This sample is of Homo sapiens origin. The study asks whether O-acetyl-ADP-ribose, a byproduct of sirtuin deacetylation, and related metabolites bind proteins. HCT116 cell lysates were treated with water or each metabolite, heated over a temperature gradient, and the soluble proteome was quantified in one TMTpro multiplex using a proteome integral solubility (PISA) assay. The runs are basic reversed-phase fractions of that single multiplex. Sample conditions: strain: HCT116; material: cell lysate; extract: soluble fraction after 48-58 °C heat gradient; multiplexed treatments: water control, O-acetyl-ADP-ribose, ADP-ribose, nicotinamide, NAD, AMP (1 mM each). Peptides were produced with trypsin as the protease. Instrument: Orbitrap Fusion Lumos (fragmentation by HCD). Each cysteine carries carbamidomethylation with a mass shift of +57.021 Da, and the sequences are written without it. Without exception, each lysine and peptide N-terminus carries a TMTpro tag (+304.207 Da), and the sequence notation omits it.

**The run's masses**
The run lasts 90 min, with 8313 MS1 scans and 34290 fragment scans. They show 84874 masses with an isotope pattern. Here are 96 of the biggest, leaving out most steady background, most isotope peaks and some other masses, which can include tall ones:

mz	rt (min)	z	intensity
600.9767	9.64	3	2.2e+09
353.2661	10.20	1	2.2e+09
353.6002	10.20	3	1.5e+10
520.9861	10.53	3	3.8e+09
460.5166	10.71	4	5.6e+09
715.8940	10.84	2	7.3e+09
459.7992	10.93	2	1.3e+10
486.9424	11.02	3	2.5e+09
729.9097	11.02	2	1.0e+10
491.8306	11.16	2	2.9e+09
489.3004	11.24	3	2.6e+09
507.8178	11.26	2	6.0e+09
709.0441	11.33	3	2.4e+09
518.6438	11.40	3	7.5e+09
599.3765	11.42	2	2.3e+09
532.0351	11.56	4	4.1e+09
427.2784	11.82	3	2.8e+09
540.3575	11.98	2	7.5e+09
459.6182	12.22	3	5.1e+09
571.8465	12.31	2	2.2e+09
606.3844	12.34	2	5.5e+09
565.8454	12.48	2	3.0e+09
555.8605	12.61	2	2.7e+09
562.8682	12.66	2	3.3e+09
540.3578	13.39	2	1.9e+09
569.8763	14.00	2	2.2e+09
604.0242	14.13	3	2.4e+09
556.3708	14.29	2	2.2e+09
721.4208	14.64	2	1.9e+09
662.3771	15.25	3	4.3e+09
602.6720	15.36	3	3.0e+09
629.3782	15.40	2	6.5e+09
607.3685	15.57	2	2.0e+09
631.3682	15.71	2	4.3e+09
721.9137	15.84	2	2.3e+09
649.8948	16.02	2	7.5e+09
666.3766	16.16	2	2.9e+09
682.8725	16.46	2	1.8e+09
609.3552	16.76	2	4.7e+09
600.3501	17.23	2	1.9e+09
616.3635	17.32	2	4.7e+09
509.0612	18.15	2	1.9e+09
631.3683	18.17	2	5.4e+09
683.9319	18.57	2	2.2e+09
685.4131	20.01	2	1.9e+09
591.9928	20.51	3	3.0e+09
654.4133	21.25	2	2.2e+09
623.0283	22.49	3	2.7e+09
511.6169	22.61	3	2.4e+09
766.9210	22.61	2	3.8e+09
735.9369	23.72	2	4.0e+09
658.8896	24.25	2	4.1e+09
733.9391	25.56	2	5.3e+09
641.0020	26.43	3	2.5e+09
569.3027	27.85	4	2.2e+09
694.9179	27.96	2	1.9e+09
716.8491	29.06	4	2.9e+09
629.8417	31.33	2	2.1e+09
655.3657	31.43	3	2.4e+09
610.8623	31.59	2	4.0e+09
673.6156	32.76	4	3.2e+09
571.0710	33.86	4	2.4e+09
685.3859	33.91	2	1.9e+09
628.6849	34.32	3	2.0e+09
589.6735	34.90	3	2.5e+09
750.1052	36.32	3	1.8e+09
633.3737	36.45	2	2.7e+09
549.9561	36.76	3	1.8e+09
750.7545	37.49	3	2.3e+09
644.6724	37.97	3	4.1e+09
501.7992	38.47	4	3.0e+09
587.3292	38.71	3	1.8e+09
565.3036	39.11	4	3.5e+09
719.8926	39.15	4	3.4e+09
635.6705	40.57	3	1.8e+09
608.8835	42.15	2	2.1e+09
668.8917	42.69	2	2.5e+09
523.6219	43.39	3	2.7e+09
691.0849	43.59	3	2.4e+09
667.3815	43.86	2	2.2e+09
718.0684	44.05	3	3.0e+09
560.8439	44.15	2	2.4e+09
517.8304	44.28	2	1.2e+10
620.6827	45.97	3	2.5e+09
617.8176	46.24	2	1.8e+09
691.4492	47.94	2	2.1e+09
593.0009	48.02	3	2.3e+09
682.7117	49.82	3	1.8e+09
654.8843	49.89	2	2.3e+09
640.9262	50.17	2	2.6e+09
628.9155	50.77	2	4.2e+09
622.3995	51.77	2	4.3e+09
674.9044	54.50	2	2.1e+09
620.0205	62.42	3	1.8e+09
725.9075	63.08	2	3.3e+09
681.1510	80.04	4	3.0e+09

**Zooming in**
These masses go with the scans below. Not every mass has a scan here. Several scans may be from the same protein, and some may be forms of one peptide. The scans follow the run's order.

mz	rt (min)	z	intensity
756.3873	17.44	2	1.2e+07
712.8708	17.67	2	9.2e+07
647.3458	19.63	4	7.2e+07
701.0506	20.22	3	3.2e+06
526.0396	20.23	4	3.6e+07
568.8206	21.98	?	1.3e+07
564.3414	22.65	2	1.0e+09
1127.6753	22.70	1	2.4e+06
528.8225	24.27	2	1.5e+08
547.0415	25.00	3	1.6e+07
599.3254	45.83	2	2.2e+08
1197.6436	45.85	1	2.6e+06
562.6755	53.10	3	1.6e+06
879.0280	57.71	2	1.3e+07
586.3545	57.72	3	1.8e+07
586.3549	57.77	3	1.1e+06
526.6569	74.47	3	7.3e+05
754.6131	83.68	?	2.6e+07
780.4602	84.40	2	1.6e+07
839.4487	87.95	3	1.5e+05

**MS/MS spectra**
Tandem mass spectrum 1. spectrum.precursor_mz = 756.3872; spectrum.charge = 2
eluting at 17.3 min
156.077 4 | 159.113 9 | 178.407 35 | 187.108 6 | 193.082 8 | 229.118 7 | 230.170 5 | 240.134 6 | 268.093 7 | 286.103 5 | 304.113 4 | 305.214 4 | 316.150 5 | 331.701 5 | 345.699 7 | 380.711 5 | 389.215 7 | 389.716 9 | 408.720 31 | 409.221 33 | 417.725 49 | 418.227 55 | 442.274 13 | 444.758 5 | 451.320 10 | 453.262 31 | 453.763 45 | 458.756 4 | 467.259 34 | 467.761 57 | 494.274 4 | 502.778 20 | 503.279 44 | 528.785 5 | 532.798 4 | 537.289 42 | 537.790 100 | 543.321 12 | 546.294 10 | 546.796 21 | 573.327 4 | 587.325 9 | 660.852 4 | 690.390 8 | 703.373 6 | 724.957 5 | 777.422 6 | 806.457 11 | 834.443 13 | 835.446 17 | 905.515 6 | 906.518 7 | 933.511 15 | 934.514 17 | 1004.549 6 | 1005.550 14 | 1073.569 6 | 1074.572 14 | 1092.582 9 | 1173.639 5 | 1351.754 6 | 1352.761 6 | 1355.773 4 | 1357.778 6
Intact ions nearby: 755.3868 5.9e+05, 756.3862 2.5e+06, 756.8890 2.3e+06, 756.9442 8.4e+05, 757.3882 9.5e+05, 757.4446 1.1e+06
Explained peaks: y2+ +SS at 193.08, b1+ +H at 442.27, b2+ +T at 543.32, b3+ +F at 690.39, b4+ +S at 777.42, b5+ +G at 834.44, b6+ +V at 933.51, b6++ at 467.26, b7+ +A at 1004.55, b7++ at 502.78, b8++ +S at 546.29, y3-H2O+ at 304.11, b8-H2O+ at 1073.57, b8-H2O++ at 537.29, a6+ at 905.52, internal SVE at 316.15, tag ion at 305.21, b6+ iso1 at 934.51
Match: HTFSGVASVESS
Assignment confidence: 0.99
Source protein: Alpha-2-HS-glycoprotein (AHSG, P12763, Bos taurus), a common contaminant

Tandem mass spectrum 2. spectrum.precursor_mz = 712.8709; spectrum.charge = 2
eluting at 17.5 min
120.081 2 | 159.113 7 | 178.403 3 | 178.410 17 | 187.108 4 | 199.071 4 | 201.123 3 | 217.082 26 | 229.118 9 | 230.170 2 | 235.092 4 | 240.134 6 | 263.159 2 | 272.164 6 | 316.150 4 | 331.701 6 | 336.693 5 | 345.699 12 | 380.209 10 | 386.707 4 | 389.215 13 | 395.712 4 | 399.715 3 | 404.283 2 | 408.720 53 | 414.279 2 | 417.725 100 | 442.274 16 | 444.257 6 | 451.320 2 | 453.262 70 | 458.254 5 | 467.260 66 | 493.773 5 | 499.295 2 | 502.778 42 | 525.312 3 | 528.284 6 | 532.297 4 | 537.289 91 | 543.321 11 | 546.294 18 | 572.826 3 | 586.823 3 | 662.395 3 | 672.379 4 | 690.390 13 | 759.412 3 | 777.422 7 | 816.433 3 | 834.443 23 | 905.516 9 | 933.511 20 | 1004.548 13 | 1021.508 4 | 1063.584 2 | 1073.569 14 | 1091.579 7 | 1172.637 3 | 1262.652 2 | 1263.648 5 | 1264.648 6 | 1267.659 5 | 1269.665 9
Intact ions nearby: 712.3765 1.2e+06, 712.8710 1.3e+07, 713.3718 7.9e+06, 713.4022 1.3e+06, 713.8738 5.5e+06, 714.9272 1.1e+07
Compared with scan 1, the neutral mass is about 87.03 Da lighter. Recurring here: scan 1's b3+, b4+, b5+, b6+, b6++, b7+, b7++ and b8++.
Explained peaks: y2+ +ES at 235.09, b1+ +H at 442.27, b2+ +T at 543.32, b3+ +F at 690.39, b4+ +S at 777.42, b5+ +G at 834.44, b5++ at 417.73, b6+ +V at 933.51, b6++ at 467.26, b7+ +A at 1004.55, b7++ at 502.78, b8+ +S at 1091.58, b8++ at 546.29, y2-H2O+ at 217.08, y3-H2O+ at 316.15, b2-H2O+ at 525.31, b3-H2O+ at 672.38, b4-H2O+ at 759.41, b5-H2O+ at 816.43, b5-H2O++ at 408.72, b6-H2O++ at 458.25, b7-H2O++ at 493.77, b8-H2O+ at 1073.57, b8-H2O++ at 537.29, b9-H2O+ at 1172.64, b9-H2O++ at 586.82, a1+ at 414.28, a3+ at 662.40, a6+ at 905.52, a8+ at 1063.58, internal SV-CO at 159.11, internal SV at 187.11, internal VE-CO at 201.12, internal VE at 229.12, imm F at 120.08
Match: HTFSGVASVES
Assignment confidence: 0.99
Source protein: Alpha-2-HS-glycoprotein (AHSG, P12763, Bos taurus), a common contaminant

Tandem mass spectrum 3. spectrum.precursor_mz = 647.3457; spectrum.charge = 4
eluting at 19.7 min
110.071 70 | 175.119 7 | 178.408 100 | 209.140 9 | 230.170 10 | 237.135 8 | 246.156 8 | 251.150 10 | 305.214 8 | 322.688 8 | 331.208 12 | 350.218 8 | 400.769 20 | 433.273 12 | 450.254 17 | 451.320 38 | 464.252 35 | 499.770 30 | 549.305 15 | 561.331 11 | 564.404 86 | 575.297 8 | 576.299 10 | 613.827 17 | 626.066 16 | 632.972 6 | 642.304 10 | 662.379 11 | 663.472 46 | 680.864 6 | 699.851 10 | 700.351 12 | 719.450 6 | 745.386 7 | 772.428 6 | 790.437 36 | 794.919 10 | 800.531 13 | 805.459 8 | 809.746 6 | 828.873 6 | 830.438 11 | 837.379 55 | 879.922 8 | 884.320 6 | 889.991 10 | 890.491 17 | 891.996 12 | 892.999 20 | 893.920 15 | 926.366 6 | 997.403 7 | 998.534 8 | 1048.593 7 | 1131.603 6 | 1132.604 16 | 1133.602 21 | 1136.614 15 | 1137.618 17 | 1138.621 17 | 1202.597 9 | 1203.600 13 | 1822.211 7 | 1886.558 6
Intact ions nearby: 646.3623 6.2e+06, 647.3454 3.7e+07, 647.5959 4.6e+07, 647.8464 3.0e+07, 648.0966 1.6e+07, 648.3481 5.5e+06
Explained peaks: y1+ +K at 451.32, y2+ +L at 564.40, y3+ +V at 663.47, y4+ +H at 800.53, y4++ at 400.77, y9++ at 680.86, y10++ +E at 745.39, y11++ +V at 794.92, y12++ +A at 830.44, b1+ +Q at 433.27, b2+ +Q at 561.33, b3+ +T at 662.38, b4+ +Q at 790.44, b5++ +H at 464.25, b6+ +A at 998.53, b6++ at 499.77, b7++ +V at 549.31, b8++ +E at 613.83, b10++ +GD at 699.85, b12++ +CD at 837.38, b13++ +I at 893.92, b4-H2O+ at 772.43, b12-NH3++ at 828.87, internal HV-CO at 209.14, internal HV at 237.14, internal IH at 251.15, internal IHV at 350.22, imm H at 110.07, tag ion at 305.21, b10++ iso1 at 700.35
Match: QQTQHAVEGDCDIHVLK
Assignment confidence: 0.99
Source protein: Alpha-2-HS-glycoprotein (AHSG, P12763, Bos taurus), a common contaminant

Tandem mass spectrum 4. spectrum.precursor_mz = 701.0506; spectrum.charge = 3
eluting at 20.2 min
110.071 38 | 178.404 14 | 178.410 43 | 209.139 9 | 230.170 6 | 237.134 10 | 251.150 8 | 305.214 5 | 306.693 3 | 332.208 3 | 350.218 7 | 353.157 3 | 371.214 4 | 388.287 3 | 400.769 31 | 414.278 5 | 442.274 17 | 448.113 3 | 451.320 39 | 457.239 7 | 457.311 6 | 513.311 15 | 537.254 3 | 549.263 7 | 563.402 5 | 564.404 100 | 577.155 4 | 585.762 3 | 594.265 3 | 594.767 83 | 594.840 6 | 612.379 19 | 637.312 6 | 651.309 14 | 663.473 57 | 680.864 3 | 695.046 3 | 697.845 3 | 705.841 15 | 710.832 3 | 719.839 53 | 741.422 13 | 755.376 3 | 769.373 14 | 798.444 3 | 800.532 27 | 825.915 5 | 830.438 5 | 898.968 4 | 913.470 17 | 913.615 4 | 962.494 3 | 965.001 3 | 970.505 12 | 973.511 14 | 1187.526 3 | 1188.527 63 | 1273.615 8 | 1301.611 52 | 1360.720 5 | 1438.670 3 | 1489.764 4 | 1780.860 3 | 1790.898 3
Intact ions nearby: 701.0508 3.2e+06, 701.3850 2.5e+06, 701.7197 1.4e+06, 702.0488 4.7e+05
Compared with scan 3, the neutral mass is about 485.22 Da lighter. Shared peaks include that scan's y1+, y2+, y3+, y4+, y4++, y9++ and y12++. Shifted by that mass, divided by the ion's charge: scan 3's b6+ to 513.31 (b2+ here), b7++ to 306.69 (b3++ here), b8++ to 371.21 (b4++ here), b10++ to 457.24 (b6++ here), b12++ to 594.77 (b8++ here).
Explained peaks: y1+ +K at 451.32, y2+ +L at 564.40, y3+ +V at 663.47, y4+ +H at 800.53, y4++ at 400.77, y5+ +I at 913.62, y5++ at 457.31, y7++ +CD at 594.84, y9+ +GD at 1360.72, y9++ at 680.86, y10+ +E at 1489.76, y12++ +AV at 830.44, b1+ +H at 442.27, b2+ +A at 513.31, b3+ +V at 612.38, b3++ at 306.69, b4+ +E at 741.42, b4++ at 371.21, b5+ +G at 798.44, b6+ +D at 913.47, b6++ at 457.24, b7++ +C at 537.25, b8+ +D at 1188.53, b8++ at 594.77, b9+ +I at 1301.61, b9++ at 651.31, b10+ +H at 1438.67, b10++ at 719.84, b11++ +V at 769.37, b12++ +L at 825.92, b8-H2O++ at 585.76, b10-H2O++ at 710.83, a1+ at 414.28, a9+ at 1273.62, parent-H2O+++ at 695.05, internal HV-CO at 209.14, internal HV at 237.13, internal IH at 251.15, internal IHV at 350.22, internal GDCD at 448.11, imm H at 110.07, tag ion at 305.21
Match: HAVEGDCDIHVLK
Assignment confidence: 0.99
Source protein: Alpha-2-HS-glycoprotein (AHSG, P12763, Bos taurus), a common contaminant

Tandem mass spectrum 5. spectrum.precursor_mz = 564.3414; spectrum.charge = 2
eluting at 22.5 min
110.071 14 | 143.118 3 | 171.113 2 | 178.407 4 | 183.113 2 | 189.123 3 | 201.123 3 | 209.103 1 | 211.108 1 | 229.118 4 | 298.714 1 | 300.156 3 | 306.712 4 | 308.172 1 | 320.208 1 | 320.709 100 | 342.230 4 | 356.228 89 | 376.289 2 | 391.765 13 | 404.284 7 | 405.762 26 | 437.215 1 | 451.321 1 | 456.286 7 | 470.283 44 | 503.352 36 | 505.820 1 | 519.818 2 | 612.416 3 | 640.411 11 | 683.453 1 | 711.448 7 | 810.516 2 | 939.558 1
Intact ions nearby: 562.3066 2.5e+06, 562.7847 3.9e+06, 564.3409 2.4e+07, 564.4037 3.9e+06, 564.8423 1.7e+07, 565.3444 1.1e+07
Explained peaks: y2+ +VA at 189.12, b1+ +V at 404.28, b2+ +V at 503.35, b3+ +H at 640.41, b4+ +A at 711.45, b4++ at 356.23, b5+ +V at 810.52, b5++ at 405.76, b6+ +E at 939.56, b6++ at 470.28, b7++ +V at 519.82, y2-H2O+ at 171.11, y3-H2O+ at 300.16, a1+ at 376.29, a3+ at 612.42, a4+ at 683.45, internal VE-CO at 201.12, internal HA at 209.10, internal VE-H2O at 211.11, internal VE at 229.12, internal VHA at 308.17, internal HAVE at 437.22, imm H at 110.07
Match: VVHAVEVA
Assignment confidence: 0.99
Source protein: Alpha-2-HS-glycoprotein (AHSG, P12763, Bos taurus), a common contaminant

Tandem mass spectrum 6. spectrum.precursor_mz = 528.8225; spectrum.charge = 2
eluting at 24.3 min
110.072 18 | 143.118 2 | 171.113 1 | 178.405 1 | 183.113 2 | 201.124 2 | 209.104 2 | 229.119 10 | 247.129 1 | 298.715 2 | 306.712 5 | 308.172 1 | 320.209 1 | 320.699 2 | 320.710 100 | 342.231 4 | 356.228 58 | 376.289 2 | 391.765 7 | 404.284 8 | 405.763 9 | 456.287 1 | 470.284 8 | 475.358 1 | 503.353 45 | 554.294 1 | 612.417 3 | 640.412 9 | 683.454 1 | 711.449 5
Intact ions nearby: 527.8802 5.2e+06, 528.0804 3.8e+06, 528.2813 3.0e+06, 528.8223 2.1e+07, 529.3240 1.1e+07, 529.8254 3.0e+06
Relative to scan 5, this peptide measures about 71.04 Da lighter. Shared peaks include scan 5's b1+, b2+, b3+, b4+, b4++, b5++ and b6++.
Explained peaks: y2+ +EV at 247.13, y5+ +HAV at 554.29, b1+ +V at 404.28, b2+ +V at 503.35, b3+ +H at 640.41, b4+ +A at 711.45, b4++ at 356.23, b5++ +V at 405.76, b6++ +E at 470.28, y2-H2O+ at 229.12, a1+ at 376.29, a2+ at 475.36, a3+ at 612.42, a4+ at 683.45, internal AV-CO at 143.12, internal AV at 171.11, internal HA at 209.10, internal VHA at 308.17, imm H at 110.07
Match: VVHAVEV
Assignment confidence: 0.98
Source protein: Alpha-2-HS-glycoprotein (AHSG, P12763, Bos taurus), a common contaminant

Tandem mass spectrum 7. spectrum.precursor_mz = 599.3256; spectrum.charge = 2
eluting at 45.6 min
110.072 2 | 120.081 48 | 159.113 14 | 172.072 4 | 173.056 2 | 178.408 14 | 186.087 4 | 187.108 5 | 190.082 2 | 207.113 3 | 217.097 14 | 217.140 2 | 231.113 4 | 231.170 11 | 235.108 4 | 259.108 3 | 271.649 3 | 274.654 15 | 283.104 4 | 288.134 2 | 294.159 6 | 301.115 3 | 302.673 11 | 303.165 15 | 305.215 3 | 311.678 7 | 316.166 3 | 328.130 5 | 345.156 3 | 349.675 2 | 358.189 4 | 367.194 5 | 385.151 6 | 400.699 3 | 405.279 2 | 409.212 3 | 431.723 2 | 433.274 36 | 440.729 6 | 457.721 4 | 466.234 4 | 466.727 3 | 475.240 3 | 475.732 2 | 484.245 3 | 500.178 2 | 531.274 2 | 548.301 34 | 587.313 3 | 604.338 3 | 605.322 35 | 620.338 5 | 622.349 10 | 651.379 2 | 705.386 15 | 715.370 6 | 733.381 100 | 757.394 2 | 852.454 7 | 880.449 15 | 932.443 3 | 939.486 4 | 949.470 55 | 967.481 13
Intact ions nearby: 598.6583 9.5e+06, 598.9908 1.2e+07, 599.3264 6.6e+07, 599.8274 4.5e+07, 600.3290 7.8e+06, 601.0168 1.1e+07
Explained peaks: y2+ +VL at 231.17, b1+ +Q at 433.27, b2+ +D at 548.30, b3+ +G at 605.32, b4+ +Q at 733.38, b5+ +F at 880.45, b6+ +S at 967.48, b2-NH3+ at 531.27, b3-H2O+ at 587.31, b4-H2O+ at 715.37, b6-H2O+ at 949.47, a1+ at 405.28, a4+ at 705.39, a5+ at 852.45, a6+ at 939.49, internal SV-CO at 159.11, internal DG at 173.06, internal GQ at 186.09, internal SV at 187.11, internal FS-CO at 207.11, internal FS-H2O at 217.10, internal FS at 235.11, internal DGQ at 301.12, imm F at 120.08, tag ion at 305.22
Match: QDGQFSVL
Assignment confidence: 0.99
Source protein: Alpha-2-HS-glycoprotein (AHSG, P12763, Bos taurus), a common contaminant

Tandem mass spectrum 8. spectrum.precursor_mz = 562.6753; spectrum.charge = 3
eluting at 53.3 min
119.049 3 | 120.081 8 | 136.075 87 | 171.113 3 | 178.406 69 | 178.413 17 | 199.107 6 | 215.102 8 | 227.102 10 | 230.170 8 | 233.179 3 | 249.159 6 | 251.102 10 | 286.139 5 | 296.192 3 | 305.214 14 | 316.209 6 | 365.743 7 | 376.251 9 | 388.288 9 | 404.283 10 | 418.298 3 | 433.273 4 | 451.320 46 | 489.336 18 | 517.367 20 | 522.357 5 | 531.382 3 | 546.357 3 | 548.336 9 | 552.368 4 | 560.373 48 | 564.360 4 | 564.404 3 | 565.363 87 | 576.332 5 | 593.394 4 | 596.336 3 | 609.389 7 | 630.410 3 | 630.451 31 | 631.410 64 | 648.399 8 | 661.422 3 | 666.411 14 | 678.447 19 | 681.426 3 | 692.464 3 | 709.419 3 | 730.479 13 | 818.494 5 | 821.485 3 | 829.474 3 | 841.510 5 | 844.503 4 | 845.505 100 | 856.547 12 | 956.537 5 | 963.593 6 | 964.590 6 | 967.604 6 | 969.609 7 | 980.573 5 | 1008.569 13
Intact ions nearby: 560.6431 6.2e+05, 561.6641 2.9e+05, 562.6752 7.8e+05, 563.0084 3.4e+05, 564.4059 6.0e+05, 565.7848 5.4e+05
Explained peaks: y1+ +K at 451.32, y2+ +N at 565.36, y3+ +I at 678.45, y4+ +Y at 841.51, y5+ +D at 956.54, b1+ +A at 376.25, b2+ +L at 489.34, b3+ +A at 560.37, b4+ +A at 631.41, b5+ +V at 730.48, b6+ +D at 845.51, b7+ +Y at 1008.57, y2-NH3+ at 548.34, y3-NH3+ at 661.42, a7+ at 980.57, internal AV at 171.11, internal VD at 215.10, internal AVD at 286.14, imm Y at 136.08, tag ion at 305.21
Match: ALAAVDYINK
Assignment confidence: 0.99
Source protein: Alpha-2-HS-glycoprotein (AHSG, P12763, Bos taurus), a common contaminant

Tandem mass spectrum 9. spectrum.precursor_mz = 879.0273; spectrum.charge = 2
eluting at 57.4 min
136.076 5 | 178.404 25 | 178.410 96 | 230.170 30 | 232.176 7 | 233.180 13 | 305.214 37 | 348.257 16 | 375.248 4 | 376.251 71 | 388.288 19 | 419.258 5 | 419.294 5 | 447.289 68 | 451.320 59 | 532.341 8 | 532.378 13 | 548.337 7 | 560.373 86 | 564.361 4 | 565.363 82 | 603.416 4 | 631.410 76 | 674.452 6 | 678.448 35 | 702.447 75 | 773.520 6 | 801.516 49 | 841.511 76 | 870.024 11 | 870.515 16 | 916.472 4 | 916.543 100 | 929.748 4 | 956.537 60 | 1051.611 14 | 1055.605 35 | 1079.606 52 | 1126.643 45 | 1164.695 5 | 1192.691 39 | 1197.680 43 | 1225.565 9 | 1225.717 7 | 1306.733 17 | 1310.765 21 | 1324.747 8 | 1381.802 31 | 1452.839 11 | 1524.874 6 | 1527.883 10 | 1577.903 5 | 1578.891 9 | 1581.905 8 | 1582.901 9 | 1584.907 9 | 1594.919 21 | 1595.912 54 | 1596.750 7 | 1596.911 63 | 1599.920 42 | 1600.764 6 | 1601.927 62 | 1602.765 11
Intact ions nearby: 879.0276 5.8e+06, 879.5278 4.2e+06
Compared with scan 8, this peptide measures about 71.04 Da heavier. Shared peaks include scan 8's b1+, y1+, y2+, y3+, y4+ and y5+. Shifted by that mass: that scan's b2+ to 560.37 (b3+ here), b3+ to 631.41 (b4+ here), b4+ to 702.45 (b5+ here), b5+ to 801.52 (b6+ here), b6+ to 916.54 (b7+ here).
Explained peaks: y1+ +K at 451.32, y2+ +N at 565.36, y3+ +I at 678.45, y4+ +Y at 841.51, y5+ +D at 956.54, y6+ +V at 1055.61, y7+ +A at 1126.64, y8+ +A at 1197.68, y9+ +L at 1310.77, y10+ +A at 1381.80, b1+ +A at 376.25, b2+ +A at 447.29, b3+ +L at 560.37, b4+ +A at 631.41, b5+ +A at 702.45, b6+ +V at 801.52, b7+ +D at 916.54, b8+ +Y at 1079.61, b9+ +I at 1192.69, b10+ +N at 1306.73, y2-NH3+ at 548.34, a1+ at 348.26, a2+ at 419.29, a3+ at 532.38, a4+ at 603.42, a5+ at 674.45, a6+ at 773.52, a8+ at 1051.61, a9+ at 1164.70, parent-H2O++ at 870.02, parent-NH3++ at 870.52, imm Y at 136.08, tag ion at 305.21
Match: AALAAVDYINK
Assignment confidence: 0.99
Source protein: Alpha-2-HS-glycoprotein (AHSG, P12763, Bos taurus), a common contaminant

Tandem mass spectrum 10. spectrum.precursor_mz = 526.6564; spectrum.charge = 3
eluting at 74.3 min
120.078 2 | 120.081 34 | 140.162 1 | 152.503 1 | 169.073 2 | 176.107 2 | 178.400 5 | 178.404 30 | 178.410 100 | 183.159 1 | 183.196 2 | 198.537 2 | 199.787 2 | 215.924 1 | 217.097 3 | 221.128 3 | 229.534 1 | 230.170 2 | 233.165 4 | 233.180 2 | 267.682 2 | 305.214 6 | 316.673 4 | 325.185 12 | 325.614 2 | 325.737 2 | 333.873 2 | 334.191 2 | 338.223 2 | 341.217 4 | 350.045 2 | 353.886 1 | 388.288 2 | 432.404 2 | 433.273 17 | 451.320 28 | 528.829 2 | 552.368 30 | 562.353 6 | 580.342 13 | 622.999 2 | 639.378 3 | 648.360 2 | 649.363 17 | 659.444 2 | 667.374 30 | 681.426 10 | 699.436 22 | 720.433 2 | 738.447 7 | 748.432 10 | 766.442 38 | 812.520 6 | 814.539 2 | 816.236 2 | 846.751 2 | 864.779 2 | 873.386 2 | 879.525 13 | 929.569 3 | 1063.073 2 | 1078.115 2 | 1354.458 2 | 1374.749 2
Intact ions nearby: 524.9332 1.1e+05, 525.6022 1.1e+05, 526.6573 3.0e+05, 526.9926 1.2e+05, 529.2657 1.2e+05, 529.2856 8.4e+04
Explained peaks: y1+ +K at 451.32, y2+ +T at 552.37, y3+ +F at 699.44, y4+ +L at 812.52, b1+ +Q at 433.27, b2+ +F at 580.34, b3+ +S at 667.37, b4+ +V at 766.44, b5+ +L at 879.53, y2-H2O++ at 267.68, y3-H2O+ at 681.43, y3-H2O++ at 341.22, b3-H2O+ at 649.36, b4-H2O+ at 748.43, a3+ at 639.38, a4+ at 738.45, imm F at 120.08, tag ion at 305.21
Match: QFSVLFTK
Assignment confidence: 0.99
Source protein: Alpha-2-HS-glycoprotein (AHSG, P12763, Bos taurus), a common contaminant

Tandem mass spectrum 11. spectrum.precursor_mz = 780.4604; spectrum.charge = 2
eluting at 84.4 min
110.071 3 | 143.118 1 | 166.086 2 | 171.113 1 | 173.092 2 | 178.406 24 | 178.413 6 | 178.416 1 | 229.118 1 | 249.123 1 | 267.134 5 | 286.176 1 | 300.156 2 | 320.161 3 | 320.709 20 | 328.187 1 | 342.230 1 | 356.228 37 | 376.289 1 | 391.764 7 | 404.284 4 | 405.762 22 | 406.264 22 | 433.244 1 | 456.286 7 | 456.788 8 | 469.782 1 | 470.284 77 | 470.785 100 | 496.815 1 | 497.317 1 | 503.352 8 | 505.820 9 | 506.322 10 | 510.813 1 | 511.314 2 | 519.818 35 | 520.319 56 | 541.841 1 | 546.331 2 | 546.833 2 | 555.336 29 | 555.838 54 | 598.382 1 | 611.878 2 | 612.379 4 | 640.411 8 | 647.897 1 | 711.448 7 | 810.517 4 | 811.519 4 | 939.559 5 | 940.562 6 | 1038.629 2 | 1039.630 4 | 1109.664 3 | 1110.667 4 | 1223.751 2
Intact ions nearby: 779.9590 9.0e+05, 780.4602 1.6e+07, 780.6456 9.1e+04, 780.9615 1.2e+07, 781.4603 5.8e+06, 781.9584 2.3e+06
Compared with scan 5, this peptide measures about 432.24 Da heavier. Recurring here: that scan's b1+, b2+, b3+, b4+, b5+, b6+, b6++ and b7++.
Explained peaks: y1+ +F at 166.09, y2+ +T at 267.13, b1+ +V at 404.28, b2+ +V at 503.35, b3+ +H at 640.41, b4+ +A at 711.45, b5+ +V at 810.52, b6+ +E at 939.56, b6++ at 470.28, b7+ +V at 1038.63, b7++ at 519.82, b8+ +A at 1109.66, b8++ at 555.34, b9++ +L at 611.88, y2-H2O+ at 249.12, y3-H2O+ at 320.16, y4-H2O+ at 433.24, b7-H2O++ at 510.81, b8-H2O++ at 546.33, a1+ at 376.29, internal LAT at 286.18, internal AVE at 300.16, internal VEV at 328.19, imm H at 110.07, b5+ iso1 at 811.52
Match: VVHAVEVALATF
Assignment confidence: 0.99
Source protein: Alpha-2-HS-glycoprotein (AHSG, P12763, Bos taurus), a common contaminant

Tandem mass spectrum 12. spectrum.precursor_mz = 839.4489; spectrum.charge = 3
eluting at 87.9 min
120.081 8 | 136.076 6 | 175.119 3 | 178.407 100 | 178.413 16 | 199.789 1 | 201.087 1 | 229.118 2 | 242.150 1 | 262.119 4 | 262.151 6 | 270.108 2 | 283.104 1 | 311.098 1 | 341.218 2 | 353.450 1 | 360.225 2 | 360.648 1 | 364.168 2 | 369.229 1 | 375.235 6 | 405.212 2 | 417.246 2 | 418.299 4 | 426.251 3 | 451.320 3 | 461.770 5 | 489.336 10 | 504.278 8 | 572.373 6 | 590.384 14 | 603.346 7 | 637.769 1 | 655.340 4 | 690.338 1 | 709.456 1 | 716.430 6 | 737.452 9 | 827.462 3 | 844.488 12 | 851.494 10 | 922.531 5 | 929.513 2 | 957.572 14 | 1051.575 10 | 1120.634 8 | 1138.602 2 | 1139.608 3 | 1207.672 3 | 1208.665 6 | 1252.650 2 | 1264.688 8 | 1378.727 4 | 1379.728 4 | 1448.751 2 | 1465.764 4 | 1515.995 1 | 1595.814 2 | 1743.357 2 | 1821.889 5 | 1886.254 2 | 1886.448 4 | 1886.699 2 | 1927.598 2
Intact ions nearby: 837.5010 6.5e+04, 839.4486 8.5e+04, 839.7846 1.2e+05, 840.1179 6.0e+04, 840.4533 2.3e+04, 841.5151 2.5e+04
Explained peaks: y1+ +R at 175.12, y2+ +S at 262.15, y3+ +I at 375.24, y4+ +E at 504.28, y5+ +V at 603.35, y6+ +L at 716.43, y7+ +Q at 844.49, y8+ +L at 957.57, y9+ +Y at 1120.63, y10+ +S at 1207.67, y11+ +G at 1264.69, y12+ +N at 1378.73, y13+ +S at 1465.76, b1+ +L at 418.30, b2+ +A at 489.34, b3+ +T at 590.38, b4+ +F at 737.45, b5+ +N at 851.49, b6+ +A at 922.53, b7+ +E at 1051.58, b8+ +S at 1138.60, b9+ +N at 1252.65, y7-NH3+ at 827.46, b3-H2O+ at 572.37, a4+ at 709.46, internal AE at 201.09, internal VE at 229.12, internal LQ at 242.15, internal FN at 262.12, internal QLV at 341.22, internal YLQ at 405.21, imm F at 120.08, imm Y at 136.08, b8+ iso1 at 1139.61, y12+ iso1 at 1379.73
Match: LATFNAESNGSYLQLVEISR
Assignment confidence: 0.99
Source protein: Alpha-2-HS-glycoprotein (AHSG, P12763, Bos taurus), a common contaminant

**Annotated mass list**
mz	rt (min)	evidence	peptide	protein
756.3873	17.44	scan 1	HTFSGVASVESS	AHSG of Bos taurus, a contaminant
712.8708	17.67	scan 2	HTFSGVASVES	AHSG of Bos taurus, a contaminant
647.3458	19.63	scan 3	QQTQHAVEGDCDIHVLK	AHSG of Bos taurus, a contaminant
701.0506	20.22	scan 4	HAVEGDCDIHVLK	AHSG of Bos taurus, a contaminant
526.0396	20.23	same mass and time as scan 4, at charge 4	HAVEGDCDIHVLK	AHSG of Bos taurus, a contaminant
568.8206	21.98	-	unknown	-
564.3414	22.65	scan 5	VVHAVEVA	AHSG of Bos taurus, a contaminant
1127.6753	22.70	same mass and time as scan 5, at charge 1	VVHAVEVA	AHSG of Bos taurus, a contaminant
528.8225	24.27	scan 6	VVHAVEV	AHSG of Bos taurus, a contaminant
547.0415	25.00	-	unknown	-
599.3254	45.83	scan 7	QDGQFSVL	AHSG of Bos taurus, a contaminant
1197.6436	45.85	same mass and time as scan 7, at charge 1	QDGQFSVL	AHSG of Bos taurus, a contaminant
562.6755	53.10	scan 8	ALAAVDYINK	AHSG of Bos taurus, a contaminant
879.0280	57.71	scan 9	AALAAVDYINK	AHSG of Bos taurus, a contaminant
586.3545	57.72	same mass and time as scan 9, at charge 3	AALAAVDYINK	AHSG of Bos taurus, a contaminant
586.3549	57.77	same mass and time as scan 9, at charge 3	AALAAVDYINK	AHSG of Bos taurus, a contaminant
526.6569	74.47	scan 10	QFSVLFTK	AHSG of Bos taurus, a contaminant
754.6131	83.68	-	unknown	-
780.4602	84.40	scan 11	VVHAVEVALATF	AHSG of Bos taurus, a contaminant
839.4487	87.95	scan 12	LATFNAESNGSYLQLVEISR	AHSG of Bos taurus, a contaminant

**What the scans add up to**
- Scans 1, 2, 3, 4, 5, 6, 7, 8, 9, 10, 11 and 12: 12 peptides of Alpha-2-HS-glycoprotein (AHSG, P12763, Bos taurus), a common contaminant. These scans cover residues 40-50, 104-131, 160-187 and 313-324 of its 359 residues.